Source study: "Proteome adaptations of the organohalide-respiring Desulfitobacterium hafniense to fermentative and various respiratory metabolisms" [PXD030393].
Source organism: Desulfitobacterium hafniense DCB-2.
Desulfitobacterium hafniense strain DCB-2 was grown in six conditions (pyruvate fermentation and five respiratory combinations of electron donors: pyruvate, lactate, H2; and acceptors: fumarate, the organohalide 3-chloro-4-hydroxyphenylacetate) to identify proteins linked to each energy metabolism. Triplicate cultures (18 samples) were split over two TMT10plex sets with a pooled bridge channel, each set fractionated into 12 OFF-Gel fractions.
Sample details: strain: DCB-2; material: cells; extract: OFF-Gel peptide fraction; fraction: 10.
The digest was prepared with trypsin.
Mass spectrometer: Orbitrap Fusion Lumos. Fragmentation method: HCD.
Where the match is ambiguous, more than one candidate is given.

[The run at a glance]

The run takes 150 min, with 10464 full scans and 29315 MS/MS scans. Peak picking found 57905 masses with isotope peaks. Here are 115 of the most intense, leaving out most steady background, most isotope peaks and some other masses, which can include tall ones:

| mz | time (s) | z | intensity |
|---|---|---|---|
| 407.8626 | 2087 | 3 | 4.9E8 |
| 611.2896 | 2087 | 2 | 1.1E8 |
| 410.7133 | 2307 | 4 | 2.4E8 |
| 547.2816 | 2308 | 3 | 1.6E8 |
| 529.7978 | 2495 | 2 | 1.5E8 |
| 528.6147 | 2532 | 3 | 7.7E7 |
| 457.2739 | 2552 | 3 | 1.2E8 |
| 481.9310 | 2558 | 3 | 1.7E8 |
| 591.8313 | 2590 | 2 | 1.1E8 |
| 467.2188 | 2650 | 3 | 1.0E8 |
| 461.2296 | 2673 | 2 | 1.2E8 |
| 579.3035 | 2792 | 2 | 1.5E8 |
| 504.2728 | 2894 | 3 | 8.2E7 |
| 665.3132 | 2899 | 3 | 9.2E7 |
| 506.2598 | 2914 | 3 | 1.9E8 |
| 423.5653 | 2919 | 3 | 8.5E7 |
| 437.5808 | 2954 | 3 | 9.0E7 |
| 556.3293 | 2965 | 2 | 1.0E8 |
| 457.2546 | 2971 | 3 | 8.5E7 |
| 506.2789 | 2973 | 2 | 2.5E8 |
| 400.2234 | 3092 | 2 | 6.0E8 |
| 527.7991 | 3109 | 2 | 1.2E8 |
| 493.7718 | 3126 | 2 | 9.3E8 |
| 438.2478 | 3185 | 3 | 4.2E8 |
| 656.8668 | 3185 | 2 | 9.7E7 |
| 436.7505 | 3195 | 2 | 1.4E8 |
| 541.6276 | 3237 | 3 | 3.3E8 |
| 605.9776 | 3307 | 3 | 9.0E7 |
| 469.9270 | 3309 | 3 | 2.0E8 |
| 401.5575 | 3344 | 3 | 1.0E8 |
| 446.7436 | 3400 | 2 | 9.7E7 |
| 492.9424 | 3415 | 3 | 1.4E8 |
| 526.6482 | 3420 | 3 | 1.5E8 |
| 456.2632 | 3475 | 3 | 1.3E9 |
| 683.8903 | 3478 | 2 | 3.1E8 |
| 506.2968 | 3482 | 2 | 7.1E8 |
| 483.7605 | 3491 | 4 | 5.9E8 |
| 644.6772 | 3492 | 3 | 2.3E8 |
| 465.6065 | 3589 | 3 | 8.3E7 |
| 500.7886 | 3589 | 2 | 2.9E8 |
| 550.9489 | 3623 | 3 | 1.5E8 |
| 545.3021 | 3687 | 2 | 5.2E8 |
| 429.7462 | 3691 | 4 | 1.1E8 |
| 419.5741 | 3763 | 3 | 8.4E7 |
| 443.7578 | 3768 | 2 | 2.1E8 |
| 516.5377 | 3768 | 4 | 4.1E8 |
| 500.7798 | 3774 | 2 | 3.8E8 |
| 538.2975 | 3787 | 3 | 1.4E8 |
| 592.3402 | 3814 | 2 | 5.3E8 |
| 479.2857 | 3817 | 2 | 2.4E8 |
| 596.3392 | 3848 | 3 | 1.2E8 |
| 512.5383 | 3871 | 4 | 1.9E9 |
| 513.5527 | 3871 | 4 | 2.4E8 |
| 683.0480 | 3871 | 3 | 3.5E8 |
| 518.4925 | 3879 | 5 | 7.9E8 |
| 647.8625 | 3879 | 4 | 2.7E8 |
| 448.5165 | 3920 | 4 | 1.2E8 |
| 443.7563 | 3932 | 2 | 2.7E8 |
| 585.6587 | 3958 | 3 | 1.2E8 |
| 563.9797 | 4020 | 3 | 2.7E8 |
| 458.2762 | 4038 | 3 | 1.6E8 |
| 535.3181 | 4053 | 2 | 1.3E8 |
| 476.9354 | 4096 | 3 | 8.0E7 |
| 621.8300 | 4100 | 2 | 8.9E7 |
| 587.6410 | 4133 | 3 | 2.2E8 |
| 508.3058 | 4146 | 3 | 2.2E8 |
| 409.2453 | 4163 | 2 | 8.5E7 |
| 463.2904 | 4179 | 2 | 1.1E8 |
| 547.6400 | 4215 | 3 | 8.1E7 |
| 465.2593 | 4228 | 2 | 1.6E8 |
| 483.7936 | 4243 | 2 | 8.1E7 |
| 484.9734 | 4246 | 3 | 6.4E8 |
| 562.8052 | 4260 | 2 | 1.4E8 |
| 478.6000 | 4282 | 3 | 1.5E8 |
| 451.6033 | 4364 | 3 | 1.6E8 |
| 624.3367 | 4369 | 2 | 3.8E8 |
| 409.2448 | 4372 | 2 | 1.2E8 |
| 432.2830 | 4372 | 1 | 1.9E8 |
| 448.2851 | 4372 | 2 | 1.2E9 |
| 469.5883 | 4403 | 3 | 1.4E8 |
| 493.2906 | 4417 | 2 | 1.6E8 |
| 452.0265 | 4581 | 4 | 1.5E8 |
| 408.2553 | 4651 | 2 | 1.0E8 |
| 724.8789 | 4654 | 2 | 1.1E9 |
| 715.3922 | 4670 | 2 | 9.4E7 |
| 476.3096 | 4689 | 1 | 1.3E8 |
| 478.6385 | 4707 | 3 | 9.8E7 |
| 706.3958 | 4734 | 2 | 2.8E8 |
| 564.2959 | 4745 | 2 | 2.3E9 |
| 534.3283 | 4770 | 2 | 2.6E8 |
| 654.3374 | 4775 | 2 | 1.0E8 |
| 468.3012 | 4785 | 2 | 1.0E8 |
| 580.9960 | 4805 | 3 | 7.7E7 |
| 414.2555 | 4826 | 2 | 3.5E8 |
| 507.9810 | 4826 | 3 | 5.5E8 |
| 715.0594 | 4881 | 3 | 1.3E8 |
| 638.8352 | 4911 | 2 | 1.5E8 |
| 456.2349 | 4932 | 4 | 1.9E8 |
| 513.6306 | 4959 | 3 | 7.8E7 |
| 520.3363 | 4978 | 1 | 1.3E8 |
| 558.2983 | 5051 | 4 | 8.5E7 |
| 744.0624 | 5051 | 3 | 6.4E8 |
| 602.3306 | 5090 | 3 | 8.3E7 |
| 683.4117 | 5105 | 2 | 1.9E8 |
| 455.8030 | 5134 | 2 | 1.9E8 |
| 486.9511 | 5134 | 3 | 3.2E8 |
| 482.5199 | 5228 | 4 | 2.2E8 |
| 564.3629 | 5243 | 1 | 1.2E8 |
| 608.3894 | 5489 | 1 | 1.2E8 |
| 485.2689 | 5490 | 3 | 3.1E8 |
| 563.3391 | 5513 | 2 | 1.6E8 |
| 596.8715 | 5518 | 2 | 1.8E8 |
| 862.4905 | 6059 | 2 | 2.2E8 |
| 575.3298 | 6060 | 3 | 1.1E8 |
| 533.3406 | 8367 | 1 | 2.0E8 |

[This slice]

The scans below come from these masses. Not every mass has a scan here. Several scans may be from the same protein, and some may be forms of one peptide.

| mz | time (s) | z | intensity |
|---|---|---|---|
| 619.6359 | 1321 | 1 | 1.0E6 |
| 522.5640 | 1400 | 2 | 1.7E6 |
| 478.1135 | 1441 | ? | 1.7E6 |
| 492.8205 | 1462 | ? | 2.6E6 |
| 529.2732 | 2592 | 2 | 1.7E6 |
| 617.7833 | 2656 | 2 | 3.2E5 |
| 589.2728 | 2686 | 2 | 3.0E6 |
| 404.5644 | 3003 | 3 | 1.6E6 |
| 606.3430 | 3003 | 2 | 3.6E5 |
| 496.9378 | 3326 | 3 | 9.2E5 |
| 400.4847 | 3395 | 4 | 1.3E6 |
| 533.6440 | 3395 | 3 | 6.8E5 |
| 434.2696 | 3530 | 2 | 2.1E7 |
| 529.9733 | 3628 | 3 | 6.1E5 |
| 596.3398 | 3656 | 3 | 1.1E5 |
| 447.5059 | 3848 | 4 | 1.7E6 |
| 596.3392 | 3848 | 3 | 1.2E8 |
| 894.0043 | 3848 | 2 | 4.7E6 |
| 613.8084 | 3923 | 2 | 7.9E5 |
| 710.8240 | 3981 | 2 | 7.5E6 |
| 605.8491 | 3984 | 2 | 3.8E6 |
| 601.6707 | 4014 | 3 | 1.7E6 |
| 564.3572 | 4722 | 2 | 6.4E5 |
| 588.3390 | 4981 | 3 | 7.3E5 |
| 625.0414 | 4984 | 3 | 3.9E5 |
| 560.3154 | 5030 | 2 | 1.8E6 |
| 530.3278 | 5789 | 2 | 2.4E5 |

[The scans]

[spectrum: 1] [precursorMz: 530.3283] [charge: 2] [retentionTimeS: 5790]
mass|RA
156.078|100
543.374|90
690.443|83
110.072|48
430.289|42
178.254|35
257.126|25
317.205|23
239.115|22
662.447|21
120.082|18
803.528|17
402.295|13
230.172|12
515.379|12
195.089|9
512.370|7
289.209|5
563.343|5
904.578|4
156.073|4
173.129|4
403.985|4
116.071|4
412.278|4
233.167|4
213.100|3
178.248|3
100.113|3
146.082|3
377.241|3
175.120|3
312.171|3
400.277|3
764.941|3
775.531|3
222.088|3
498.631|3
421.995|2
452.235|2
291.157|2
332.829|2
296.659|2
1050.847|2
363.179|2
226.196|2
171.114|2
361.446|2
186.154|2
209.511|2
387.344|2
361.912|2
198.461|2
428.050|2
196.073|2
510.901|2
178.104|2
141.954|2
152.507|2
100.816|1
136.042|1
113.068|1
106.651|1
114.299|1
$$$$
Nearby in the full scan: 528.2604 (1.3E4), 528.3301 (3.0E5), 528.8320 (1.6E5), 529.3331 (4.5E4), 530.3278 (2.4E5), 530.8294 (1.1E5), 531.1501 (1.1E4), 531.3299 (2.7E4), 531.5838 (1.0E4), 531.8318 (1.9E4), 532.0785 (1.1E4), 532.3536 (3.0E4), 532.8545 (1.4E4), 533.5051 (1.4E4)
Matched peaks: 156.078 [y_1]; 257.126 [y_2]; 317.205 [b_1]; 430.289 [b_2]; 543.374 [b_3]; 690.443 [b_4]; 803.528 [b_5]; 904.578 [b_6]; 239.115 [y_2-H2O]; 412.278 [b_2-H2O]; 289.209 [a_1]; 402.295 [a_2]; 515.379 [a_3]; 662.447 [a_4]; 775.531 [a_5]; 110.072 [imm(H)]; 120.082 [imm(F)]; 230.172 [whole tag]
Rank 1: [+229.1629]-SILFITH
Confidence: very high
Other possibilities: none found
Protein: ABC transporter related (Dhaf_2258, B8FSS8)

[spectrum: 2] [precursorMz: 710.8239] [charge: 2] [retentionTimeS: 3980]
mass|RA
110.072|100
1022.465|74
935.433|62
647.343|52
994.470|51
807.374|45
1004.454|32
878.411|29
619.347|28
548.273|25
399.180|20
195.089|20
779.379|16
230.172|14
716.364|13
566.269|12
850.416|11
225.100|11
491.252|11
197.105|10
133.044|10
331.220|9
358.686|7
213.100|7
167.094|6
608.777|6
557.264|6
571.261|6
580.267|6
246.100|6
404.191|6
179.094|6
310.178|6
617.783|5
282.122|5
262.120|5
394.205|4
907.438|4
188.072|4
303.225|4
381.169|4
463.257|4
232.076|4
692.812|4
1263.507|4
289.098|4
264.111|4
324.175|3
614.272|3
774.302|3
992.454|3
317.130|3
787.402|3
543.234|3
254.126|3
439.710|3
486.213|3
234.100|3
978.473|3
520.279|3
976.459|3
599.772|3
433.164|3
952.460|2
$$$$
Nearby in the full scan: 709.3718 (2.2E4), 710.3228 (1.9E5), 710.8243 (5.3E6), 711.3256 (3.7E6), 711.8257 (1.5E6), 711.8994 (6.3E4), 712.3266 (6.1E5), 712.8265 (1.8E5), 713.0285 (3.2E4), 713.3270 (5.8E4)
Matched peaks: 262.120 [y_2]; 399.180 [y_3]; 486.213 [y_4]; 543.234 [y_5]; 614.272 [y_6]; 774.302 [y_7]; 331.220 [b_1]; 491.252 [b_2]; 548.273 [b_3]; 647.343 [b_4]; 807.374 [b_5]; 878.411 [b_6]; 935.433 [b_7]; 1022.465 [b_8]; 580.267 [b_9²⁺]; 608.777 [b_10²⁺]; 381.169 [y_3-H2O]; 1004.454 [b_8-H2O]; 571.261 [b_9-H2O²⁺]; 599.772 [b_10-H2O²⁺]; 303.225 [a_1]; 463.257 [a_2]; 520.279 [a_3]; 619.347 [a_4]; 779.379 [a_5]; 850.416 [a_6]; 907.438 [a_7]; 994.470 [a_8]; 167.094 [internal HG-CO]; 195.089 [internal HG]; 197.105 [internal SH-CO]; 225.100 [internal SH]; 232.076 [internal C[+57.0215]A]; 264.111 [internal GSH-H2O]; 282.122 [internal GSH]; 289.098 [internal C[+57.0215]AG]; 317.130 [internal C[+57.0215]GV]; 110.072 [imm(H)]; 133.044 [imm(C(cam))]; 230.172 [whole tag]
Rank 1: [+229.1629]-TC[+57.0215]GVC[+57.0215]AGSHGW
Confidence: very high
Other possibilities: none found
Protein: Hydrogen:quinone oxidoreductase (Dhaf_2742, B8FWF6)

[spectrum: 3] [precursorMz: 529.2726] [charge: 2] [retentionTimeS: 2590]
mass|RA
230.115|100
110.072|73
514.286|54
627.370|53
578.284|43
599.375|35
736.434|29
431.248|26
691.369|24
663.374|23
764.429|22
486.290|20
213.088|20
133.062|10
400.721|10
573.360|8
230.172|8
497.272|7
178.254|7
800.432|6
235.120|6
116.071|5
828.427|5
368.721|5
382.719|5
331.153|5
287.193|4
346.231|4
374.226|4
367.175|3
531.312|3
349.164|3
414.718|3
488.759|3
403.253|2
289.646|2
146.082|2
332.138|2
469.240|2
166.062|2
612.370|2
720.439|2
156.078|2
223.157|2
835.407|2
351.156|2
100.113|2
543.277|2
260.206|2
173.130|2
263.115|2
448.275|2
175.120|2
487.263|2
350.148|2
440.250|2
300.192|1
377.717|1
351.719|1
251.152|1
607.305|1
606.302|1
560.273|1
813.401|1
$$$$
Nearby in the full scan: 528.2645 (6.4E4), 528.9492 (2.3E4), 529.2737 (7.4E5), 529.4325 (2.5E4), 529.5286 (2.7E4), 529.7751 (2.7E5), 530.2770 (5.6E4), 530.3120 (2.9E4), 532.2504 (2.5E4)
Matched peaks: 133.062 [y_1]; 230.115 [y_2]; 367.175 [y_3]; 287.193 [b_1]; 374.226 [b_2]; 431.248 [b_3]; 578.284 [b_4]; 691.369 [b_5]; 828.427 [b_6]; 414.718 [b_6²⁺]; 213.088 [y_2-NH3]; 349.164 [y_3-H2O]; 350.148 [y_3-NH3]; 514.286 [b_4-CH4SO]; 560.273 [b_4-H2O]; 627.370 [b_5-CH4SO]; 764.429 [b_6-CH4SO]; 346.231 [a_2]; 403.253 [a_3]; 663.374 [a_5]; 800.432 [a_6]; 497.272 [precursor-CH4SO²⁺]; 223.157 [internal IH-CO]; 235.120 [internal HP]; 251.152 [internal IH]; 110.072 [imm(H)]; 230.172 [whole tag]
Rank 1: [+229.1629]-GSGM[+15.9949]IHPN
Confidence: very high
Other possibilities: none found
Protein: Arginine biosynthesis bifunctional protein ArgJ (argJ, B8FWU8)

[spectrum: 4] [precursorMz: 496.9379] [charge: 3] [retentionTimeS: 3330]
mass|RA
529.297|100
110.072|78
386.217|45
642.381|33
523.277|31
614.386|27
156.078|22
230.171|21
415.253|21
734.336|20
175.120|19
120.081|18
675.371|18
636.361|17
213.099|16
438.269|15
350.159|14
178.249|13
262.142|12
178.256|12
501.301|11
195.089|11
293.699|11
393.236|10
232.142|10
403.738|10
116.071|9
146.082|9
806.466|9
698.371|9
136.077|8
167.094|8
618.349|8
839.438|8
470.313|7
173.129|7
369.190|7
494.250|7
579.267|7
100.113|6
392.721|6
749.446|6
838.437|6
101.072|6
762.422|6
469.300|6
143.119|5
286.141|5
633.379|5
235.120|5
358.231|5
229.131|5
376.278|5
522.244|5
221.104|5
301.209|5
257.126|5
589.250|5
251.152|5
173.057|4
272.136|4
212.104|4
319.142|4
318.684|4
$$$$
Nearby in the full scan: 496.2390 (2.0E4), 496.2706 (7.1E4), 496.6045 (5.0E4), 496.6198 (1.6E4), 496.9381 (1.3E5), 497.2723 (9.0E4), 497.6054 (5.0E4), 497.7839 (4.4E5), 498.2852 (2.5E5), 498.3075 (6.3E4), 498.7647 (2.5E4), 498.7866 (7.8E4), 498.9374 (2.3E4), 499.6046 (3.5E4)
Matched peaks: 156.078 [y_1]; 213.099 [y_2]; 350.159 [y_3]; 734.336 [y_7]; 358.231 [b_2]; 415.253 [b_3]; 529.297 [b_4]; 642.381 [b_5]; 195.089 [y_2-H2O]; 589.250 [y_5-NH3]; 501.301 [a_4]; 614.386 [a_5]; 257.126 [internal GAQ]; 101.072 [imm(Q)]; 110.072 [imm(H)]; 230.171 [whole tag]
Rank 1: [+229.1629]-GAGNLIGAQQHGH
Confidence: very high
Other possibilities: none found
Protein: Transcription-repair-coupling factor (mfd, B8FZB7)

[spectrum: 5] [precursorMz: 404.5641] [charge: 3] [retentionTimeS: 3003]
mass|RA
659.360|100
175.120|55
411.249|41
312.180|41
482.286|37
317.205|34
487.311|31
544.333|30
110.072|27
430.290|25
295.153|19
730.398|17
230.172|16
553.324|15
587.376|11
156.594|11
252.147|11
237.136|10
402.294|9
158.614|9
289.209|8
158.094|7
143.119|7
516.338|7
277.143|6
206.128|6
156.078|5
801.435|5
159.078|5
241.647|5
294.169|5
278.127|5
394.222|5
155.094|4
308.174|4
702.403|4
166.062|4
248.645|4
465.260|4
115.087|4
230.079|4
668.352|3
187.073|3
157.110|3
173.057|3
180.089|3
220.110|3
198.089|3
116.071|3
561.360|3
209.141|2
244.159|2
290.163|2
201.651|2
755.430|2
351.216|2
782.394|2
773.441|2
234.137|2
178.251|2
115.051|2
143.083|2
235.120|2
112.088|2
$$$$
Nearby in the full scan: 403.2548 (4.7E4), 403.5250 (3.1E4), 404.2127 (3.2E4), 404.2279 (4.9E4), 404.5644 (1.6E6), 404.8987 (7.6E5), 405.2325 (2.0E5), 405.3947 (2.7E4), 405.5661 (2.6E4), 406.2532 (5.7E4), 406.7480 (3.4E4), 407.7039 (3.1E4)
Matched peaks: 175.120 [y_1]; 312.180 [y_2]; 156.594 [y_2²⁺]; 411.249 [y_3]; 206.128 [y_3²⁺]; 482.286 [y_4]; 241.647 [y_4²⁺]; 553.324 [y_5]; 668.352 [y_6]; 782.394 [y_8]; 317.205 [b_1]; 430.290 [b_2]; 487.311 [b_3]; 544.333 [b_4]; 659.360 [b_5]; 730.398 [b_6]; 801.435 [b_7]; 157.110 [y_1-H2O]; 158.094 [y_1-NH3]; 294.169 [y_2-H2O]; 295.153 [y_2-NH3]; 394.222 [y_3-NH3]; 465.260 [y_4-NH3]; 289.209 [a_1]; 402.294 [a_2]; 516.338 [a_4]; 702.403 [a_6]; 773.441 [a_7]; 115.051 [internal GG]; 115.087 [internal AA-CO]; 143.083 [internal AA]; 159.078 [internal DA-CO]; 173.057 [internal GD]; 187.073 [internal DA]; 209.141 [internal VH-CO]; 230.079 [internal GGD]; 237.136 [internal VH]; 308.174 [internal AVH]; 110.072 [imm(H)]; 112.088 [imm(R-NH3)]; 230.172 [whole tag]
Rank 1: [+229.1629]-SLGGDAAVHR
Confidence: very high
Other possibilities: none found
Protein: Dihydropteroate synthase (Dhaf_0151, B8FZD6)

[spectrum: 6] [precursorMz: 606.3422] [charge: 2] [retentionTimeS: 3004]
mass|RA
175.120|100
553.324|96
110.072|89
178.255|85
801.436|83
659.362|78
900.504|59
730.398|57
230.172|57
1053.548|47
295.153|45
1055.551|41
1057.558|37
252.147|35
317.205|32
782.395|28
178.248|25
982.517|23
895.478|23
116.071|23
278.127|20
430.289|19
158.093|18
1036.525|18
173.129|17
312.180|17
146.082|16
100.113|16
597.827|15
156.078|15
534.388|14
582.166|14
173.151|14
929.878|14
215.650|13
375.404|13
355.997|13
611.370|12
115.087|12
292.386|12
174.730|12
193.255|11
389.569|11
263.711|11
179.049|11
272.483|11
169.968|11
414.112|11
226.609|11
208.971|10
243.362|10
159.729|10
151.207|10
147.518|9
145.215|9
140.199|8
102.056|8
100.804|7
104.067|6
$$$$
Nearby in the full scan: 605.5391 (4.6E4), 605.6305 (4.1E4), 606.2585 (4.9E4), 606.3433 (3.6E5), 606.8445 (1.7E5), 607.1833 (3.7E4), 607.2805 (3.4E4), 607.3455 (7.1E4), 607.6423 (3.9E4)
Same neutral mass as scan 5, at another charge and at about the same time. Shared peaks include scan 5's b_2, b_5, b_6, b_7, y_1, y_2, y_5 and y_8.
Matched peaks: 175.120 [y_1]; 312.180 [y_2]; 553.324 [y_5]; 782.395 [y_8]; 895.478 [y_9]; 317.205 [b_1]; 430.289 [b_2]; 659.362 [b_5]; 730.398 [b_6]; 801.436 [b_7]; 900.504 [b_8]; 158.093 [y_1-NH3]; 295.153 [y_2-NH3]; 597.827 [precursor-NH3²⁺]; 110.072 [imm(H)]; 230.172 [whole tag]
Rank 1: [+229.1629]-SLGGDAAVHR
Confidence: very high
Other possibilities: none found
Protein: Dihydropteroate synthase (Dhaf_0151, B8FZD6)

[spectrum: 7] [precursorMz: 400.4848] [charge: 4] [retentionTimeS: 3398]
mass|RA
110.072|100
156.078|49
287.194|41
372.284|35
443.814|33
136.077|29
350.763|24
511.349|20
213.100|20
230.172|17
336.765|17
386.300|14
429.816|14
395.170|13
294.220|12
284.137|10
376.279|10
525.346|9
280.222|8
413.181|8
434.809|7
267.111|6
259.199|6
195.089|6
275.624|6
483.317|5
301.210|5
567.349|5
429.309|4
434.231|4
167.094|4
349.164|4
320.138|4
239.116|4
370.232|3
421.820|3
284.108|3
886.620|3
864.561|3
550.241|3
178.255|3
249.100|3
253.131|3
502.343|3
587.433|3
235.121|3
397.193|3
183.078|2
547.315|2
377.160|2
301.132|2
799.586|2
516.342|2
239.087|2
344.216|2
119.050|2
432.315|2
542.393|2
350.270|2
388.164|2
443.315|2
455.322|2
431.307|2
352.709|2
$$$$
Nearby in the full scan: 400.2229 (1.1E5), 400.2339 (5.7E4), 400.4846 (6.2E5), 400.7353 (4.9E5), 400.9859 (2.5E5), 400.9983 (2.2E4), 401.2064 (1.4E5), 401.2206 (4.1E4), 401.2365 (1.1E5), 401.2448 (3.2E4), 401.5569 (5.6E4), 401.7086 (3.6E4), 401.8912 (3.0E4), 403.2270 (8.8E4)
Matched peaks: 156.078 [y_1]; 213.100 [y_2]; 284.137 [y_3]; 413.181 [y_4]; 550.241 [y_5]; 275.624 [y_5²⁺]; 587.433 [b_1]; 294.220 [b_1²⁺]; 350.763 [b_2²⁺]; 799.586 [b_3]; 886.620 [b_4]; 443.814 [b_4²⁺]; 525.346 [b_5²⁺]; 195.089 [y_2-H2O]; 395.170 [y_4-H2O]; 434.809 [b_4-H2O²⁺]; 516.342 [b_5-H2O²⁺]; 239.116 [internal HE-CO]; 249.100 [internal HE-H2O]; 267.111 [internal HE]; 301.132 [internal YH]; 388.164 [internal SYH]; 110.072 [imm(H)]; 136.077 [imm(Y)]; 230.172 [whole tag]
Rank 1: [+229.1629]-K[+229.1629]LVSYHEAGH
Confidence: very high
Other possibilities: none found
Protein: ATP-dependent zinc metalloprotease FtsH (ftsH, B8FZD0)

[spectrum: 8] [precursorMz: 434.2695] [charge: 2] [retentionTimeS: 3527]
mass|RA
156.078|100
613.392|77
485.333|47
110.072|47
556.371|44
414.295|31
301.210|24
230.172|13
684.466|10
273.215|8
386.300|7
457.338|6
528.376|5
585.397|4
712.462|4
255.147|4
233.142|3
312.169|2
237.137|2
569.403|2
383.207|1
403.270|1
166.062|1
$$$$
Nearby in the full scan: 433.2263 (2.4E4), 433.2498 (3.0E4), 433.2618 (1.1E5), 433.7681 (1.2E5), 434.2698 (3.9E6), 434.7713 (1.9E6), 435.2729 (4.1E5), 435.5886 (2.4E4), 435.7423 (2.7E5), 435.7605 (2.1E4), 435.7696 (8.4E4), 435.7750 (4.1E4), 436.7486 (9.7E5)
Matched peaks: 156.078 [y_1]; 255.147 [y_2]; 312.169 [y_3]; 383.207 [y_4]; 301.210 [b_1]; 414.295 [b_2]; 485.333 [b_3]; 556.371 [b_4]; 613.392 [b_5]; 712.462 [b_6]; 237.137 [y_2-H2O]; 273.215 [a_1]; 386.300 [a_2]; 457.338 [a_3]; 528.376 [a_4]; 585.397 [a_5]; 684.466 [a_6]; 110.072 [imm(H)]; 230.172 [whole tag]
Rank 1: [+229.1629]-ALAAGVH
Confidence: very high
Other possibilities: none found
Protein: Dihydropteroate synthase (Dhaf_0151, B8FZD6)

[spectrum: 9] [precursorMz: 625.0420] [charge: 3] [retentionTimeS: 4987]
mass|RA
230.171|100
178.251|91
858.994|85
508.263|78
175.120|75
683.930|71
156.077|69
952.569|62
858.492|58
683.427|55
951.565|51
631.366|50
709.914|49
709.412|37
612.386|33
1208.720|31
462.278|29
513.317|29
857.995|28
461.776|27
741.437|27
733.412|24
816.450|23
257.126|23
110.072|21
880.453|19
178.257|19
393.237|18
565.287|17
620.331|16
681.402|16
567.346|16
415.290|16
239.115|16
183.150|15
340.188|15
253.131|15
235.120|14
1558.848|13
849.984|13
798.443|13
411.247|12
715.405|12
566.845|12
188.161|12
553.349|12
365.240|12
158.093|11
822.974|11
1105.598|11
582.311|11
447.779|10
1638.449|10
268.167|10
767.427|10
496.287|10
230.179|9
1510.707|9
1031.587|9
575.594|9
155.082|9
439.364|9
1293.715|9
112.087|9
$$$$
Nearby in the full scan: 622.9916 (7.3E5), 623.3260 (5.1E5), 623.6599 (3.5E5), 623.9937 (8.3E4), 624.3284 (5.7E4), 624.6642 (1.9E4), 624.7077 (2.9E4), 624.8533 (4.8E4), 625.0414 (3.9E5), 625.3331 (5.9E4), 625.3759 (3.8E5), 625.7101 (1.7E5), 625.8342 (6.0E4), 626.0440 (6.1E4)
Matched peaks: 175.120 [y_1]; 513.317 [y_5]; 612.386 [y_6]; 951.565 [y_9]; 683.427 [y_11²⁺]; 393.237 [b_1]; 508.263 [b_2]; 565.287 [b_3]; 461.776 [b_4²⁺]; 566.845 [b_6²⁺]; 631.366 [b_7²⁺]; 709.412 [b_9²⁺]; 158.093 [y_1-NH3]; 496.287 [y_5-NH3]; 365.240 [a_1]; 268.167 [internal GPL]; 340.188 [internal PIE]; 112.087 [imm(R-NH3)]; 230.171 [whole tag]; 462.278 [b_4²⁺+i]; 567.346 [b_6²⁺+i]; 683.930 [y_11²⁺+i]; 709.914 [b_9²⁺+i]
Rank 1: [+229.1629]-YDGK[+229.1629]PIEVGPLAR
Confidence: very high
Other possibilities: none found
Protein: Hydrogen:quinone oxidoreductase (Dhaf_2742, B8FWF6)

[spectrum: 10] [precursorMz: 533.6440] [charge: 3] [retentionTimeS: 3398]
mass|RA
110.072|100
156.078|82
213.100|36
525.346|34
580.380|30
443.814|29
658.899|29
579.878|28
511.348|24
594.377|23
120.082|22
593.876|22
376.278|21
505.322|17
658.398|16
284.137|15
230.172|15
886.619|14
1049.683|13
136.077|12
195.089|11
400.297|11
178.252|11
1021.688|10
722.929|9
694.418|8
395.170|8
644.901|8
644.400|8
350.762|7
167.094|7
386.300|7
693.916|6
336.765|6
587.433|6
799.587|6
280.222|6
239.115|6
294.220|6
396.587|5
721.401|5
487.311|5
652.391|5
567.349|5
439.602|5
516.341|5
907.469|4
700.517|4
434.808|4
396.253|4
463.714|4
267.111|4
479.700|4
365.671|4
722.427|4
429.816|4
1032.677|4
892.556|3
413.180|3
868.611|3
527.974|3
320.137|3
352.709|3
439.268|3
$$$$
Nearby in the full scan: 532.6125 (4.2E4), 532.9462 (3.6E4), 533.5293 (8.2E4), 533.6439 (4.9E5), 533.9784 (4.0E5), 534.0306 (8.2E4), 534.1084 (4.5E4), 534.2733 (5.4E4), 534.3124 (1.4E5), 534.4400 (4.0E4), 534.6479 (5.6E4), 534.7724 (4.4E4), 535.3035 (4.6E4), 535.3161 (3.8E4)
Same neutral mass as scan 7, at another charge and at about the same time. Shared peaks include that scan's b_3, b_4, b_4²⁺, b_5²⁺, y_1, y_2, y_3 and y_4.
Matched peaks: 156.078 [y_1]; 213.100 [y_2]; 284.137 [y_3]; 413.180 [y_4]; 587.433 [b_1]; 294.220 [b_1²⁺]; 700.517 [b_2]; 350.762 [b_2²⁺]; 799.587 [b_3]; 400.297 [b_3²⁺]; 886.619 [b_4]; 443.814 [b_4²⁺]; 1049.683 [b_5]; 525.346 [b_5²⁺]; 593.876 [b_6²⁺]; 658.398 [b_7²⁺]; 693.916 [b_8²⁺]; 722.427 [b_9²⁺]; 195.089 [y_2-H2O]; 395.170 [y_4-H2O]; 868.611 [b_4-H2O]; 434.808 [b_4-H2O²⁺]; 516.341 [b_5-H2O²⁺]; 1021.688 [a_5]; 527.974 [precursor-NH3³⁺]; 239.115 [internal HE-CO]; 267.111 [internal HE]; 110.072 [imm(H)]; 136.077 [imm(Y)]; 230.172 [whole tag]; 594.377 [b_6²⁺+i]; 694.418 [b_8²⁺+i]
Rank 1: [+229.1629]-K[+229.1629]LVSYHEAGH
Confidence: very high
Other possibilities: none found
Protein: ATP-dependent zinc metalloprotease FtsH (ftsH, B8FZD0)

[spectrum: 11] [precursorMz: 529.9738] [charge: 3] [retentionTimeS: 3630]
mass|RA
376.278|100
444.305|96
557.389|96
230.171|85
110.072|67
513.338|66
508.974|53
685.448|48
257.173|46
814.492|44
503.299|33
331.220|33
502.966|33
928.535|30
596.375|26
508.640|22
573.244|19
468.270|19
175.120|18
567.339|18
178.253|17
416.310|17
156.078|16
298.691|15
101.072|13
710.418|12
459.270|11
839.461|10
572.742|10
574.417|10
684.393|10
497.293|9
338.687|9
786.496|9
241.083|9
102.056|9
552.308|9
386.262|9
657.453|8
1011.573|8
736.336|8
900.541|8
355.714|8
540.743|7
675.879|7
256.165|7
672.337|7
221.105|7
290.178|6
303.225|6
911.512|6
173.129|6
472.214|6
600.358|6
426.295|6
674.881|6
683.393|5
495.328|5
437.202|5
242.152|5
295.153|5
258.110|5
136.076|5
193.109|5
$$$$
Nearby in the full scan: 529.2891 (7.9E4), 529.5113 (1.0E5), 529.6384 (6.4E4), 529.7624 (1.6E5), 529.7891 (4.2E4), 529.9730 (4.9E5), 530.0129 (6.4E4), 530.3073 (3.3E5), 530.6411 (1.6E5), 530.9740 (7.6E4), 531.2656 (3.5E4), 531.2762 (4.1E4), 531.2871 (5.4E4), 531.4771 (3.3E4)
Matched peaks: 376.278 [y_1]; 513.338 [y_2]; 257.173 [y_2²⁺]; 331.220 [b_1]; 444.305 [b_2]; 557.389 [b_3]; 685.448 [b_4]; 814.492 [b_5]; 928.535 [b_6]; 495.328 [y_2-H2O]; 596.375 [y_3-CH4SO]; 710.418 [y_4-CH4SO]; 839.461 [y_5-CH4SO]; 426.295 [b_2-H2O]; 911.512 [b_6-NH3]; 1011.573 [b_7-CH4SO]; 303.225 [a_1]; 416.310 [a_2]; 657.453 [a_4]; 786.496 [a_5]; 900.541 [a_6]; 508.640 [precursor-CH4SO³⁺]; 242.152 [internal IQ]; 258.110 [internal QE]; 101.072 [imm(Q)]; 102.056 [imm(E)]; 110.072 [imm(H)]; 230.171 [whole tag]
Rank 1: [+229.1629]-TIIQENM[+15.9949]HK[+229.1629]
Confidence: very high
Other possibilities: none found
Protein: ATP-dependent zinc metalloprotease FtsH (ftsH, B8FZD0)

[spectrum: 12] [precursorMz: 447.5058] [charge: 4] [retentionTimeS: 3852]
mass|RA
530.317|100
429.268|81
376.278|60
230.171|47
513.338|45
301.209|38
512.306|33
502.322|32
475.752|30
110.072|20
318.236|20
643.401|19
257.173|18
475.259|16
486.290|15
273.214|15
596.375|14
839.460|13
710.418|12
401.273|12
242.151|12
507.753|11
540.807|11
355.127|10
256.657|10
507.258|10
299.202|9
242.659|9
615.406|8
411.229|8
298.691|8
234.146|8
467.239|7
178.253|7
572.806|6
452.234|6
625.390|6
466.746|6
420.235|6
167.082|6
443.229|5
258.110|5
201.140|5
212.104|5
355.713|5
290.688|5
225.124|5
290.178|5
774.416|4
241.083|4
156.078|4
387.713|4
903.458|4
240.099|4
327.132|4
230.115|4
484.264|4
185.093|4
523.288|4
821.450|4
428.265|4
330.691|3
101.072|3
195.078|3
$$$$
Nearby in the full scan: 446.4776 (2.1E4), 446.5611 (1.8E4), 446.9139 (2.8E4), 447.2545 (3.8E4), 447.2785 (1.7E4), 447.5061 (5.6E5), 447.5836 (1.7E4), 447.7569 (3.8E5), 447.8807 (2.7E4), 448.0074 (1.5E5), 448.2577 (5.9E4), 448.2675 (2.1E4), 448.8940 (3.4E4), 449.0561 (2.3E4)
Against scan 11, the neutral mass is about 199.09 Da heavier. Shared peaks include that scan's y_1, y_2 and y_2²⁺. Shifted by that mass: scan 11's b_1 to 530.317 (b_3 here), b_2 to 643.401 (b_4 here).
Matched peaks: 376.278 [y_1]; 513.338 [y_2]; 257.173 [y_2²⁺]; 330.691 [y_3²⁺]; 774.416 [y_4]; 387.713 [y_4²⁺]; 903.458 [y_5]; 452.234 [y_5²⁺]; 572.806 [y_7²⁺]; 301.209 [b_1]; 429.268 [b_2]; 530.317 [b_3]; 643.401 [b_4]; 596.375 [y_3-CH4SO]; 298.691 [y_3-CH4SO²⁺]; 710.418 [y_4-CH4SO]; 355.713 [y_4-CH4SO²⁺]; 839.460 [y_5-CH4SO]; 420.235 [y_5-CH4SO²⁺]; 443.229 [y_5-H2O²⁺]; 507.258 [y_6-H2O²⁺]; 507.753 [y_6-NH3²⁺]; 540.807 [y_7-CH4SO²⁺]; 512.306 [b_3-H2O]; 625.390 [b_4-H2O]; 273.214 [a_1]; 401.273 [a_2]; 502.322 [a_3]; 615.406 [a_4]; 212.104 [internal QT-H2O]; 230.115 [internal QT]; 240.099 [internal QE-H2O]; 242.151 [internal IQ]; 258.110 [internal QE]; 101.072 [imm(Q)]; 110.072 [imm(H)]; 230.171 [whole tag]
Rank 1: [+229.1629]-AQTIIQENM[+15.9949]HK[+229.1629]
Confidence: very high
Other possibilities: none found
Protein: ATP-dependent zinc metalloprotease FtsH (ftsH, B8FZD0)

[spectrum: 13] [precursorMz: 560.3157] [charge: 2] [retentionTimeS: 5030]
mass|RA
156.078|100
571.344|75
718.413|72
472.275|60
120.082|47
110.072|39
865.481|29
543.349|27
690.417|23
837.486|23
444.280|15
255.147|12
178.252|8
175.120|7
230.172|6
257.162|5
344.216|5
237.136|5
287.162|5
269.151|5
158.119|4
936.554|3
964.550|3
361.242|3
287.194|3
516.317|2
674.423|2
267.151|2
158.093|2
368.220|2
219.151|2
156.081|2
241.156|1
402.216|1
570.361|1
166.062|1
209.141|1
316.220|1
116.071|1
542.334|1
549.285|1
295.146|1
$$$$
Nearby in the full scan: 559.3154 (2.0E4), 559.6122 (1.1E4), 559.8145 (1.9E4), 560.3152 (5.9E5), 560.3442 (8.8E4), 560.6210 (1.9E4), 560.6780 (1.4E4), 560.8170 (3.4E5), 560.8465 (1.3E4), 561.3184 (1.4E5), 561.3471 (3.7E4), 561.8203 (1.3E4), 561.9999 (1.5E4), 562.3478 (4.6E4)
Matched peaks: 156.078 [y_1]; 255.147 [y_2]; 402.216 [y_3]; 549.285 [y_4]; 287.194 [b_1]; 344.216 [b_2]; 472.275 [b_3]; 571.344 [b_4]; 718.413 [b_5]; 865.481 [b_6]; 964.550 [b_7]; 237.136 [y_2-H2O]; 316.220 [a_2]; 444.280 [a_3]; 543.349 [a_4]; 690.417 [a_5]; 837.486 [a_6]; 936.554 [a_7]; 267.151 [internal FF-CO]; 295.146 [internal FF]; 110.072 [imm(H)]; 120.082 [imm(F)]; 230.172 [whole tag]
Rank 1: [+229.1629]-GGQVFFVH
Confidence: very high
Other possibilities: none found
Protein: Transcription-repair-coupling factor (mfd, B8FZB7)

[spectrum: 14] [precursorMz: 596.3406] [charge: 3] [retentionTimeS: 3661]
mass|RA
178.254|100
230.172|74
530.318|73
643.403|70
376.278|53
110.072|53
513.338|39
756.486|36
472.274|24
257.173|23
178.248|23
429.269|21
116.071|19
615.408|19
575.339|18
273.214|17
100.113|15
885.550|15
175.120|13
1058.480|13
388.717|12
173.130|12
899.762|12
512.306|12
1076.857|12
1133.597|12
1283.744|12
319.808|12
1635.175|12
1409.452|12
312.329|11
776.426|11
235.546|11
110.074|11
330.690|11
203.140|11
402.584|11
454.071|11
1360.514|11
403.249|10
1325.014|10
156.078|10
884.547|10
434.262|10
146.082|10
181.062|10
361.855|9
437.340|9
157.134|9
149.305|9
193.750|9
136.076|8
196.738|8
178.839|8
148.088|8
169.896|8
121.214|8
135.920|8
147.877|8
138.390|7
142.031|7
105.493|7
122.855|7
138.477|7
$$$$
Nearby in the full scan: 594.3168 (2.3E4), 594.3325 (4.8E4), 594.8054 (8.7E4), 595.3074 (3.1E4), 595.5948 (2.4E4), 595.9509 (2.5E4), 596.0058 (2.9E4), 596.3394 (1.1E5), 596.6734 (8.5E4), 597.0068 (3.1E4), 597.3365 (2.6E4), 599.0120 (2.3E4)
Same neutral mass as scan 12, at another charge, but 3 min earlier. The peaks in common include that scan's b_2, b_3, b_4, y_1, y_2, y_2²⁺ and y_3²⁺.
Matched peaks: 376.278 [y_1]; 513.338 [y_2]; 257.173 [y_2²⁺]; 330.690 [y_3²⁺]; 429.269 [b_2]; 530.318 [b_3]; 643.403 [b_4]; 756.486 [b_5]; 884.547 [b_6]; 512.306 [b_3-H2O]; 273.214 [a_1]; 615.408 [a_4]; 110.072 [imm(H)]; 230.172 [whole tag]
Rank 1: [+229.1629]-AQTIIQENM[+15.9949]HK[+229.1629]
Confidence: very high
Other possibilities: none found
Protein: ATP-dependent zinc metalloprotease FtsH (ftsH, B8FZD0)

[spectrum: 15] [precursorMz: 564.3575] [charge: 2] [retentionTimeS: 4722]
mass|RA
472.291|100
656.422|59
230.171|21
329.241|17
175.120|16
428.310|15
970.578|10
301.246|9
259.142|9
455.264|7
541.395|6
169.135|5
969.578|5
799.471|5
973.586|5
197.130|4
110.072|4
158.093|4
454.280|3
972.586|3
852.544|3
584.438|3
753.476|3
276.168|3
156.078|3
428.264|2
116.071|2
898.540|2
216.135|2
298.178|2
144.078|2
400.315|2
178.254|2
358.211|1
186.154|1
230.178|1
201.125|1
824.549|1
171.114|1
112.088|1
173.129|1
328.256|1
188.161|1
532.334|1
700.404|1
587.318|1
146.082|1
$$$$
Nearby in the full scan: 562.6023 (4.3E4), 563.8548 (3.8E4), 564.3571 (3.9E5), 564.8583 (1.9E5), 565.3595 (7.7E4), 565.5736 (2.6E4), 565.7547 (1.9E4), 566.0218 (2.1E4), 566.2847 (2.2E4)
Matched peaks: 175.120 [y_1]; 276.168 [y_2]; 472.291 [y_4]; 587.318 [y_5]; 700.404 [y_6]; 799.471 [y_7]; 329.241 [b_1]; 428.310 [b_2]; 541.395 [b_3]; 656.422 [b_4]; 753.476 [b_5]; 852.544 [b_6]; 158.093 [y_1-NH3]; 259.142 [y_2-NH3]; 358.211 [y_3-NH3]; 454.280 [y_4-H2O]; 455.264 [y_4-NH3]; 301.246 [a_1]; 400.315 [a_2]; 824.549 [a_6]; 169.135 [internal PV-CO]; 173.129 [internal VT-CO]; 197.130 [internal PV]; 201.125 [internal VT]; 298.178 [internal PVT]; 112.088 [imm(R-NH3)]; 230.171 [whole tag]
Rank 1: [+229.1629]-VVIDPVTR
Confidence: very high
Other possibilities: none found
Protein: Hydrogen:quinone oxidoreductase (Dhaf_2742, B8FWF6)

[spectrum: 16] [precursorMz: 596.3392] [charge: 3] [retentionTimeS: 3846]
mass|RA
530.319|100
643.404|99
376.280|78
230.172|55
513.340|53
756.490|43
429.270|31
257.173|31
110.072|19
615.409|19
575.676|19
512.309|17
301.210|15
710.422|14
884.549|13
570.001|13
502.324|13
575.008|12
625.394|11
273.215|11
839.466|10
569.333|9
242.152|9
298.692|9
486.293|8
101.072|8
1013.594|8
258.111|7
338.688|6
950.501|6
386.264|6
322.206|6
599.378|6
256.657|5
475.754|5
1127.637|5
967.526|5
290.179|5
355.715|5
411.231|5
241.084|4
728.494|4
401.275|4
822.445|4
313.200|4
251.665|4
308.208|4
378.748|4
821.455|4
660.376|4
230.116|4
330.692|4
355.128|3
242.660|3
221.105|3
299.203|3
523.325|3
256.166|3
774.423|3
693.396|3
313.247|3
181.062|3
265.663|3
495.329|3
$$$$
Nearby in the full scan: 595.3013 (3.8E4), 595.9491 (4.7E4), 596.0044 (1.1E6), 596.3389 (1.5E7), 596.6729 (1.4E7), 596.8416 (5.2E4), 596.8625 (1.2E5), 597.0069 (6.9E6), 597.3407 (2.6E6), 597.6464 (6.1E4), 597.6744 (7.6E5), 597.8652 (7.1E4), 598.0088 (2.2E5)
The same neutral mass as scan 12, in a different charge state and at about the same time. Shared peaks include that scan's b_2, b_3, b_4, y_1, y_2, y_2²⁺, y_3²⁺ and y_4.
Matched peaks: 376.280 [y_1]; 513.340 [y_2]; 257.173 [y_2²⁺]; 660.376 [y_3]; 330.692 [y_3²⁺]; 774.423 [y_4]; 301.210 [b_1]; 429.270 [b_2]; 530.319 [b_3]; 643.404 [b_4]; 756.490 [b_5]; 884.549 [b_6]; 1013.594 [b_7]; 1127.637 [b_8]; 495.329 [y_2-H2O]; 298.692 [y_3-CH4SO²⁺]; 710.422 [y_4-CH4SO]; 839.466 [y_5-CH4SO]; 967.526 [y_6-CH4SO]; 512.309 [b_3-H2O]; 625.394 [b_4-H2O]; 273.215 [a_1]; 401.275 [a_2]; 502.324 [a_3]; 615.409 [a_4]; 728.494 [a_5]; 575.008 [precursor-CH4SO³⁺]; 230.116 [internal QT]; 242.152 [internal IQ]; 258.111 [internal QE]; 101.072 [imm(Q)]; 110.072 [imm(H)]; 230.172 [whole tag]
Rank 1: [+229.1629]-AQTIIQENM[+15.9949]HK[+229.1629]
Confidence: very high
Other possibilities: none found
Protein: ATP-dependent zinc metalloprotease FtsH (ftsH, B8FZD0)

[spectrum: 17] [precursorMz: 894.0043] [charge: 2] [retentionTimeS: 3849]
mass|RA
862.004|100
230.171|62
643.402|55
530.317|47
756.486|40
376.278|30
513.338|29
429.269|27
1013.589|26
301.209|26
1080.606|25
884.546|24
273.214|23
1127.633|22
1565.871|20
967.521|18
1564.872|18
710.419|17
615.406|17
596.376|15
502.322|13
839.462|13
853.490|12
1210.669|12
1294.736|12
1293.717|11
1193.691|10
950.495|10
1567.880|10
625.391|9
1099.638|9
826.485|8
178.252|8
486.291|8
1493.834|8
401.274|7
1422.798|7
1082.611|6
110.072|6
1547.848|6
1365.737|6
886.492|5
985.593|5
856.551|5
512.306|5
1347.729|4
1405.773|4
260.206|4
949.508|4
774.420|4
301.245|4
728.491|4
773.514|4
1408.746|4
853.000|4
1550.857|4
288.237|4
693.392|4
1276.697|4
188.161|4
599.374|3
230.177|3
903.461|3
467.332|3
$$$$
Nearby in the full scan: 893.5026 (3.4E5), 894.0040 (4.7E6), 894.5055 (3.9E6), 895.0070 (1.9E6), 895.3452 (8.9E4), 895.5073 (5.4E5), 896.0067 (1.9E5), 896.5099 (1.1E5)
Same neutral mass as scan 12, in a different charge state and at about the same time. The peaks in common include scan 12's b_1, b_2, b_3, b_4, y_1, y_2, y_4 and y_5.
Matched peaks: 376.278 [y_1]; 513.338 [y_2]; 774.420 [y_4]; 903.461 [y_5]; 301.209 [b_1]; 429.269 [b_2]; 530.317 [b_3]; 643.402 [b_4]; 756.486 [b_5]; 884.546 [b_6]; 1013.589 [b_7]; 1127.633 [b_8]; 596.376 [y_3-CH4SO]; 710.419 [y_4-CH4SO]; 839.462 [y_5-CH4SO]; 967.521 [y_6-CH4SO]; 1080.606 [y_7-CH4SO]; 1193.691 [y_8-CH4SO]; 1294.736 [y_9-CH4SO]; 1422.798 [y_10-CH4SO]; 512.306 [b_3-H2O]; 625.391 [b_4-H2O]; 1210.669 [b_9-CH4SO]; 1347.729 [b_10-CH4SO]; 273.214 [a_1]; 401.274 [a_2]; 502.322 [a_3]; 615.406 [a_4]; 728.491 [a_5]; 856.551 [a_6]; 985.593 [a_7]; 1099.638 [a_8]; 862.004 [precursor-CH4SO²⁺]; 110.072 [imm(H)]; 230.171 [whole tag]
Rank 1: [+229.1629]-AQTIIQENM[+15.9949]HK[+229.1629]
Confidence: very high
Other possibilities: none found
Protein: ATP-dependent zinc metalloprotease FtsH (ftsH, B8FZD0)

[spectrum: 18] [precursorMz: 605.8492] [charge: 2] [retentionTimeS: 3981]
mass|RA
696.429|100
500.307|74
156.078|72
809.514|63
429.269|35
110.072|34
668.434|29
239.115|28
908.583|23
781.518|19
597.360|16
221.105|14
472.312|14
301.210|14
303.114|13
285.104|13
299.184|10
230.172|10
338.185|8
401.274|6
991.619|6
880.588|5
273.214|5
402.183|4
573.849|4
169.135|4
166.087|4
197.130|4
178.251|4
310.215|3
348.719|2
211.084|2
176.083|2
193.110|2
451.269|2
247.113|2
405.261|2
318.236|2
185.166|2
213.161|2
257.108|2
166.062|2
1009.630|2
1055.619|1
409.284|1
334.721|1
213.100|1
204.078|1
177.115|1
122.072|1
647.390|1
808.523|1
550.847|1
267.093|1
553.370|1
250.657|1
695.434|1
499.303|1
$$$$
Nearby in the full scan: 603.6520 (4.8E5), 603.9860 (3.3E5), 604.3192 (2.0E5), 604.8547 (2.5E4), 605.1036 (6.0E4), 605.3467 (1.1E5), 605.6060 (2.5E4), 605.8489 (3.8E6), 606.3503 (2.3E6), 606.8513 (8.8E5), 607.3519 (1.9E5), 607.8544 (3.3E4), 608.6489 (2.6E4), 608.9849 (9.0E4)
Matched peaks: 156.078 [y_1]; 303.114 [y_2]; 402.183 [y_3]; 301.210 [b_1]; 429.269 [b_2]; 500.307 [b_3]; 597.360 [b_4]; 696.429 [b_5]; 809.514 [b_6]; 908.583 [b_7]; 1055.619 [b_8]; 239.115 [y_2-CH4SO]; 285.104 [y_2-H2O]; 338.185 [y_3-CH4SO]; 451.269 [y_4-CH4SO]; 647.390 [y_6-CH4SO]; 991.619 [b_8-CH4SO]; 273.214 [a_1]; 401.274 [a_2]; 472.312 [a_3]; 668.434 [a_5]; 781.518 [a_6]; 880.588 [a_7]; 573.849 [precursor-CH4SO²⁺]; 169.135 [internal PV-CO]; 185.166 [internal VI-CO]; 197.130 [internal PV]; 213.161 [internal VI]; 247.113 [internal VM[+15.9949]]; 310.215 [internal PVI]; 409.284 [internal PVIV]; 110.072 [imm(H)]; 230.172 [whole tag]
Rank 1: [+229.1629]-AQAPVIVM[+15.9949]H
Confidence: very high
Other possibilities: none found
Protein: Dihydropteroate synthase (Dhaf_0151, B8FZD6)

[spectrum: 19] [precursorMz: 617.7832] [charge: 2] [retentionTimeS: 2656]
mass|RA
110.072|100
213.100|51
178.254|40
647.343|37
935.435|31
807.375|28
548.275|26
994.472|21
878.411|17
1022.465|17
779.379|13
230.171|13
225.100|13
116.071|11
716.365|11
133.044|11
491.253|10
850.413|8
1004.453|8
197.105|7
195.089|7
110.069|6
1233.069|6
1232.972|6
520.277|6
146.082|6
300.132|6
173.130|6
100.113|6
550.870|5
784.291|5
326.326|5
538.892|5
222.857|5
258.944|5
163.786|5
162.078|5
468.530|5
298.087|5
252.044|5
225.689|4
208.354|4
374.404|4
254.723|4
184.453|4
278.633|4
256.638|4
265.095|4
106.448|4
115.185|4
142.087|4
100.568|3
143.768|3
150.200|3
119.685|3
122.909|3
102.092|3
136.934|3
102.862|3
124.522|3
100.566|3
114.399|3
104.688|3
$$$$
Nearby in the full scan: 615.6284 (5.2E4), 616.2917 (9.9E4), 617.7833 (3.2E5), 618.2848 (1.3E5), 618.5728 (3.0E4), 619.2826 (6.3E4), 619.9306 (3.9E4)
Against scan 2, the neutral mass is about 186.08 Da lighter. Recurring here: that scan's b_2, b_3, b_4, b_5, b_6, b_7 and b_8. Shifted by that mass: scan 2's y_3 to 213.100 (y_2 here), y_4 to 300.132 (y_3 here).
Matched peaks: 213.100 [y_2]; 300.132 [y_3]; 491.253 [b_2]; 548.275 [b_3]; 647.343 [b_4]; 807.375 [b_5]; 878.411 [b_6]; 935.435 [b_7]; 1022.465 [b_8]; 195.089 [y_2-H2O]; 1004.453 [b_8-H2O]; 520.277 [a_3]; 779.379 [a_5]; 850.413 [a_6]; 994.472 [a_8]; 197.105 [internal SH-CO]; 225.100 [internal SH]; 110.072 [imm(H)]; 133.044 [imm(C(cam))]; 230.171 [whole tag]
Rank 1: [+229.1629]-TC[+57.0215]GVC[+57.0215]AGSHG
Confidence: very high
Other possibilities: none found
Protein: Hydrogen:quinone oxidoreductase (Dhaf_2742, B8FWF6)

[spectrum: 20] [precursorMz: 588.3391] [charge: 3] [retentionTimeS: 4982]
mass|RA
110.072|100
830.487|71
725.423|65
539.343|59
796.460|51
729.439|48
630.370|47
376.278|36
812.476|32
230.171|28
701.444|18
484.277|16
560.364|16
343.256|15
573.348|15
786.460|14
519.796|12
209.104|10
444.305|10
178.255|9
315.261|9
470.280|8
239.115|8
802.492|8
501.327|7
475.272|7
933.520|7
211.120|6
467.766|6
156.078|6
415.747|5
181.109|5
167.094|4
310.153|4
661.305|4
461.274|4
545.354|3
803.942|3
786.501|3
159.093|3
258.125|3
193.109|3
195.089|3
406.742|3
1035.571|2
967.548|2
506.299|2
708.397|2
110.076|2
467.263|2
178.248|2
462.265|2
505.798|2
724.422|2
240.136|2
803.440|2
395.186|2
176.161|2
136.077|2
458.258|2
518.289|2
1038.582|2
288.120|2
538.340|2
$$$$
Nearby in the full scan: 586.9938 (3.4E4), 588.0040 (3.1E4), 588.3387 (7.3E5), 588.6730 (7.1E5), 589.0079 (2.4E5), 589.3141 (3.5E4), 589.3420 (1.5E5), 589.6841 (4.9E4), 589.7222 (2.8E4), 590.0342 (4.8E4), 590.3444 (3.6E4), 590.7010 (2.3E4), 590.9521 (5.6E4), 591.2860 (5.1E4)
Matched peaks: 376.278 [y_1]; 539.343 [y_2]; 725.423 [y_3]; 796.460 [y_4]; 933.520 [y_5]; 467.263 [y_5²⁺]; 343.256 [b_1]; 444.305 [b_2]; 573.348 [b_3]; 630.370 [b_4]; 729.439 [b_5]; 830.487 [b_6]; 967.548 [b_7]; 484.277 [b_7²⁺]; 1038.582 [b_8]; 519.796 [b_8²⁺]; 708.397 [y_3-NH3]; 812.476 [b_6-H2O]; 475.272 [b_7-H2O²⁺]; 315.261 [a_1]; 545.354 [a_3]; 701.444 [a_5]; 802.492 [a_6]; 181.109 [internal HA-CO]; 209.104 [internal HA]; 211.120 [internal TH-CO]; 239.115 [internal TH]; 258.125 [internal AW]; 288.120 [internal TEG]; 310.153 [internal THA]; 395.186 [internal HAW]; 110.072 [imm(H)]; 136.077 [imm(Y)]; 159.093 [imm(W)]; 230.171 [whole tag]
Rank 1: [+229.1629]-ITEGVTHAWYK[+229.1629]
Confidence: very high
Other possibilities: none found
Protein: Hydrogen:quinone oxidoreductase (Dhaf_2742, B8FWF6)

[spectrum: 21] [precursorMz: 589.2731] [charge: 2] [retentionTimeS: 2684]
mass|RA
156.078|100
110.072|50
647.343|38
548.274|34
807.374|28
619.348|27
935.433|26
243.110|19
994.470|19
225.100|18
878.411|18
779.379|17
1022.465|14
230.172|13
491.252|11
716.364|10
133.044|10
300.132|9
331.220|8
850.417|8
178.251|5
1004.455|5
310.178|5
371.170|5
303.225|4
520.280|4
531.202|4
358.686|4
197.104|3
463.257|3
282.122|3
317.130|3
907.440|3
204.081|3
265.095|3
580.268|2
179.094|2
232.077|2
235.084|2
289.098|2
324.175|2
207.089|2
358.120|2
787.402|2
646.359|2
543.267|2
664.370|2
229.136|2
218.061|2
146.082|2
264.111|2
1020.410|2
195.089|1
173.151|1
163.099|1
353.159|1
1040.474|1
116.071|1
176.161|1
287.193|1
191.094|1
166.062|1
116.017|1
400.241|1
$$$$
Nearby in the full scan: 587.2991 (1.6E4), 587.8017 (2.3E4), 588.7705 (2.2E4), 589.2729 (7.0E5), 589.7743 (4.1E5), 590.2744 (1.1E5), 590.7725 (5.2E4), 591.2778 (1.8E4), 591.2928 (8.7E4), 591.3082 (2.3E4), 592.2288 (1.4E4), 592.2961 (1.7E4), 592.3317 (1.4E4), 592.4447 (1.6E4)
Against scan 19, this peptide measures about 57.02 Da lighter. The peaks in common include that scan's b_2, b_3, b_4, b_5, b_6, b_7 and b_8. Shifted by that mass: scan 19's y_2 to 156.078 (y_1 here), y_3 to 243.110 (y_2 here).
Matched peaks: 156.078 [y_1]; 243.110 [y_2]; 300.132 [y_3]; 371.170 [y_4]; 531.202 [y_5]; 331.220 [b_1]; 491.252 [b_2]; 548.274 [b_3]; 647.343 [b_4]; 807.374 [b_5]; 878.411 [b_6]; 935.433 [b_7]; 1022.465 [b_8]; 225.100 [y_2-H2O]; 282.122 [y_3-H2O]; 353.159 [y_4-H2O]; 1004.455 [b_8-H2O]; 303.225 [a_1]; 463.257 [a_2]; 520.280 [a_3]; 619.348 [a_4]; 779.379 [a_5]; 850.417 [a_6]; 907.440 [a_7]; 994.470 [a_8]; 580.268 [precursor-H2O²⁺]; 204.081 [internal C[+57.0215]A-CO]; 218.061 [internal C[+57.0215]G]; 232.077 [internal C[+57.0215]A]; 289.098 [internal C[+57.0215]AG]; 317.130 [internal C[+57.0215]GV]; 110.072 [imm(H)]; 133.044 [imm(C(cam))]; 230.172 [whole tag]
Rank 1: [+229.1629]-TC[+57.0215]GVC[+57.0215]AGSH
Confidence: very high
Other possibilities: none found
Protein: Hydrogen:quinone oxidoreductase (Dhaf_2742, B8FWF6)

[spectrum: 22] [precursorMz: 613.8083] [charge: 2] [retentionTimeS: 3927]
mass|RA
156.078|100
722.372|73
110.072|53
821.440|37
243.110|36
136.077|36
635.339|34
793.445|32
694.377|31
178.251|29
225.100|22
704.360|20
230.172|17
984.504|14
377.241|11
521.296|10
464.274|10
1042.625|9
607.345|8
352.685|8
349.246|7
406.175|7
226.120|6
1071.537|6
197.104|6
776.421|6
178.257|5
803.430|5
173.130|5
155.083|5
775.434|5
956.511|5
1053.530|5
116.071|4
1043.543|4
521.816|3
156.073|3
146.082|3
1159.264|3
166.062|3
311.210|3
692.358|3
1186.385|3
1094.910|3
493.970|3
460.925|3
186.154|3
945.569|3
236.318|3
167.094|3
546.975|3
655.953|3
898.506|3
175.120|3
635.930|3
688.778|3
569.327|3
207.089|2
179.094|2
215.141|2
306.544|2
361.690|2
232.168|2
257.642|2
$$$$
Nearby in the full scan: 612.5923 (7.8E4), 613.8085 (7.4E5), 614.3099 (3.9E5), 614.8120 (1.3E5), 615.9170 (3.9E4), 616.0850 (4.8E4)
Matched peaks: 156.078 [y_1]; 243.110 [y_2]; 406.175 [y_3]; 377.241 [b_1]; 464.274 [b_2]; 521.296 [b_3]; 635.339 [b_4]; 722.372 [b_5]; 821.440 [b_6]; 984.504 [b_7]; 1071.537 [b_8]; 225.100 [y_2-H2O]; 704.360 [b_5-H2O]; 803.430 [b_6-H2O]; 1053.530 [b_8-H2O]; 349.246 [a_1]; 607.345 [a_4]; 694.377 [a_5]; 793.445 [a_6]; 956.511 [a_7]; 1043.543 [a_8]; 110.072 [imm(H)]; 136.077 [imm(Y)]; 230.172 [whole tag]
Rank 1: [+229.1629]-FSGNSVYSH
Confidence: very high
Other possibilities: none found
Protein: Putative amidase domain-containing protein (Dhaf_2504, B8FUB8)

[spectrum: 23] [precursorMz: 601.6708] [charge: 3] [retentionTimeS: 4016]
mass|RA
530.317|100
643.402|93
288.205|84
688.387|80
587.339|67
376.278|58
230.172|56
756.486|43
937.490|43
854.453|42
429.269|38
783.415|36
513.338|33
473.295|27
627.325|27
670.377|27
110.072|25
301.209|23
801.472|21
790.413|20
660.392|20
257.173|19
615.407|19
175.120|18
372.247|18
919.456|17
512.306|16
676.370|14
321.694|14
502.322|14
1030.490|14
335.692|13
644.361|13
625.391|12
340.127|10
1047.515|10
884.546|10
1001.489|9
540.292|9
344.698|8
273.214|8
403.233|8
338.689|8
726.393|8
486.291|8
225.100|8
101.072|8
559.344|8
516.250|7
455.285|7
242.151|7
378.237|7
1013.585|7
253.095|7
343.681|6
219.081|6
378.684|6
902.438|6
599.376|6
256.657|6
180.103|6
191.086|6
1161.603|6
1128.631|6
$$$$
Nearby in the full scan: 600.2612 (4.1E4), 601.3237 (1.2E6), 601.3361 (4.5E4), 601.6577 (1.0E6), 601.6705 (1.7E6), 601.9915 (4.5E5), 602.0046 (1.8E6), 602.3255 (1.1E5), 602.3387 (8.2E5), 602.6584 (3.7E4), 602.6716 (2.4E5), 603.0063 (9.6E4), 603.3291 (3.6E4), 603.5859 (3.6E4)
Relative to scan 14, this peptide measures about 15.99 Da heavier. The peaks in common include that scan's b_2, b_3, b_4, b_5, b_6, y_1, y_2 and y_2²⁺. Moved by the same mass, divided by the ion's charge: that scan's y_3²⁺ to 338.689.
Matched peaks: 376.278 [y_1]; 513.338 [y_2]; 257.173 [y_2²⁺]; 676.370 [y_3]; 338.689 [y_3²⁺]; 790.413 [y_4]; 919.456 [y_5]; 1047.515 [y_6]; 301.209 [b_1]; 429.269 [b_2]; 530.317 [b_3]; 643.402 [b_4]; 756.486 [b_5]; 884.546 [b_6]; 1013.585 [b_7]; 902.438 [y_5-NH3]; 1030.490 [y_6-NH3]; 512.306 [b_3-H2O]; 625.391 [b_4-H2O]; 273.214 [a_1]; 502.322 [a_3]; 615.407 [a_4]; 242.151 [internal IQ]; 101.072 [imm(Q)]; 110.072 [imm(H)]; 230.172 [whole tag]
Rank 1: [+229.1629]-AQTIIQENM[+31.9898]HK[+229.1629]
Confidence: high
Other possibilities: none found
Protein: ATP-dependent zinc metalloprotease FtsH (ftsH, B8FZD0)

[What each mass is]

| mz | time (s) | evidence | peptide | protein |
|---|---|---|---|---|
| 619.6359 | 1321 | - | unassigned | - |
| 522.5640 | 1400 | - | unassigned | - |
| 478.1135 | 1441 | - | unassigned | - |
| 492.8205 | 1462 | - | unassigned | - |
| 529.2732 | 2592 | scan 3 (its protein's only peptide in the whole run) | [+229.1629]-GSGM[+15.9949]IHPN | argJ (rests on one peptide) |
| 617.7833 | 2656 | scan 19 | [+229.1629]-TC[+57.0215]GVC[+57.0215]AGSHG | Hydrogen:quinone oxidoreductase (B8FWF6) |
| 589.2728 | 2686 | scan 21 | [+229.1629]-TC[+57.0215]GVC[+57.0215]AGSH | Hydrogen:quinone oxidoreductase (B8FWF6) |
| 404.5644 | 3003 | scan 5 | [+229.1629]-SLGGDAAVHR | Dihydropteroate synthase (B8FZD6) |
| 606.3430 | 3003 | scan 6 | [+229.1629]-SLGGDAAVHR | Dihydropteroate synthase (B8FZD6) |
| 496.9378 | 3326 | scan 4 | [+229.1629]-GAGNLIGAQQHGH | mfd |
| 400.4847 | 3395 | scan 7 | [+229.1629]-K[+229.1629]LVSYHEAGH | ftsH |
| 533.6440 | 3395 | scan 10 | [+229.1629]-K[+229.1629]LVSYHEAGH | ftsH |
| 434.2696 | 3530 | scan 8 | [+229.1629]-ALAAGVH | Dihydropteroate synthase (B8FZD6) |
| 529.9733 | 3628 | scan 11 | [+229.1629]-TIIQENM[+15.9949]HK[+229.1629] | ftsH |
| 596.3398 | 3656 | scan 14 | [+229.1629]-AQTIIQENM[+15.9949]HK[+229.1629] | ftsH |
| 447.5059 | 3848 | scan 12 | [+229.1629]-AQTIIQENM[+15.9949]HK[+229.1629] | ftsH |
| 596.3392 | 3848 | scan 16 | [+229.1629]-AQTIIQENM[+15.9949]HK[+229.1629] | ftsH |
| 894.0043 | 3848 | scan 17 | [+229.1629]-AQTIIQENM[+15.9949]HK[+229.1629] | ftsH |
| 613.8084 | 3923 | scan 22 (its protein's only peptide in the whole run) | [+229.1629]-FSGNSVYSH | Putative amidase domain-containing protein (B8FUB8) (rests on one peptide) |
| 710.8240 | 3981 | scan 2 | [+229.1629]-TC[+57.0215]GVC[+57.0215]AGSHGW | Hydrogen:quinone oxidoreductase (B8FWF6) |
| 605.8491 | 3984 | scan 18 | [+229.1629]-AQAPVIVM[+15.9949]H | Dihydropteroate synthase (B8FZD6) |
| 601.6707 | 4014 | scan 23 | [+229.1629]-AQTIIQENM[+31.9898]HK[+229.1629] | ftsH |
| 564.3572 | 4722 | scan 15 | [+229.1629]-VVIDPVTR | Hydrogen:quinone oxidoreductase (B8FWF6) |
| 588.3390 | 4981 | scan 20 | [+229.1629]-ITEGVTHAWYK[+229.1629] | Hydrogen:quinone oxidoreductase (B8FWF6) |
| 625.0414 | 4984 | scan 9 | [+229.1629]-YDGK[+229.1629]PIEVGPLAR | Hydrogen:quinone oxidoreductase (B8FWF6) |
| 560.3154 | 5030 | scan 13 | [+229.1629]-GGQVFFVH | mfd |
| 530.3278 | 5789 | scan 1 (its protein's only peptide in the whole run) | [+229.1629]-SILFITH | ABC transporter related (B8FSS8) (rests on one peptide) |

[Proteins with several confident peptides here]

- Scans 2, 9, 15, 19, 20 and 21: 6 peptides of Hydrogen:quinone oxidoreductase (Dhaf_2742, B8FWF6). These scans cover residues 4-11, 59-69, 298-308 and 339-351 of its 518 residues.
- Scans 4 and 13: 2 peptides of Transcription-repair-coupling factor (mfd, B8FZB7). These scans cover residues 856-863 and 1001-1013 of its 1197 residues.
- Scans 5, 6, 8 and 18: 3 peptides of Dihydropteroate synthase (Dhaf_0151, B8FZD6). These scans cover residues 62-71, 232-238 and 259-267 of its 407 residues.
- Scans 7, 10, 11, 12, 14, 16, 17 and 23: 3 peptides of ATP-dependent zinc metalloprotease FtsH (ftsH, B8FZD0). These scans cover residues 414-423 and 563-573 of its 657 residues.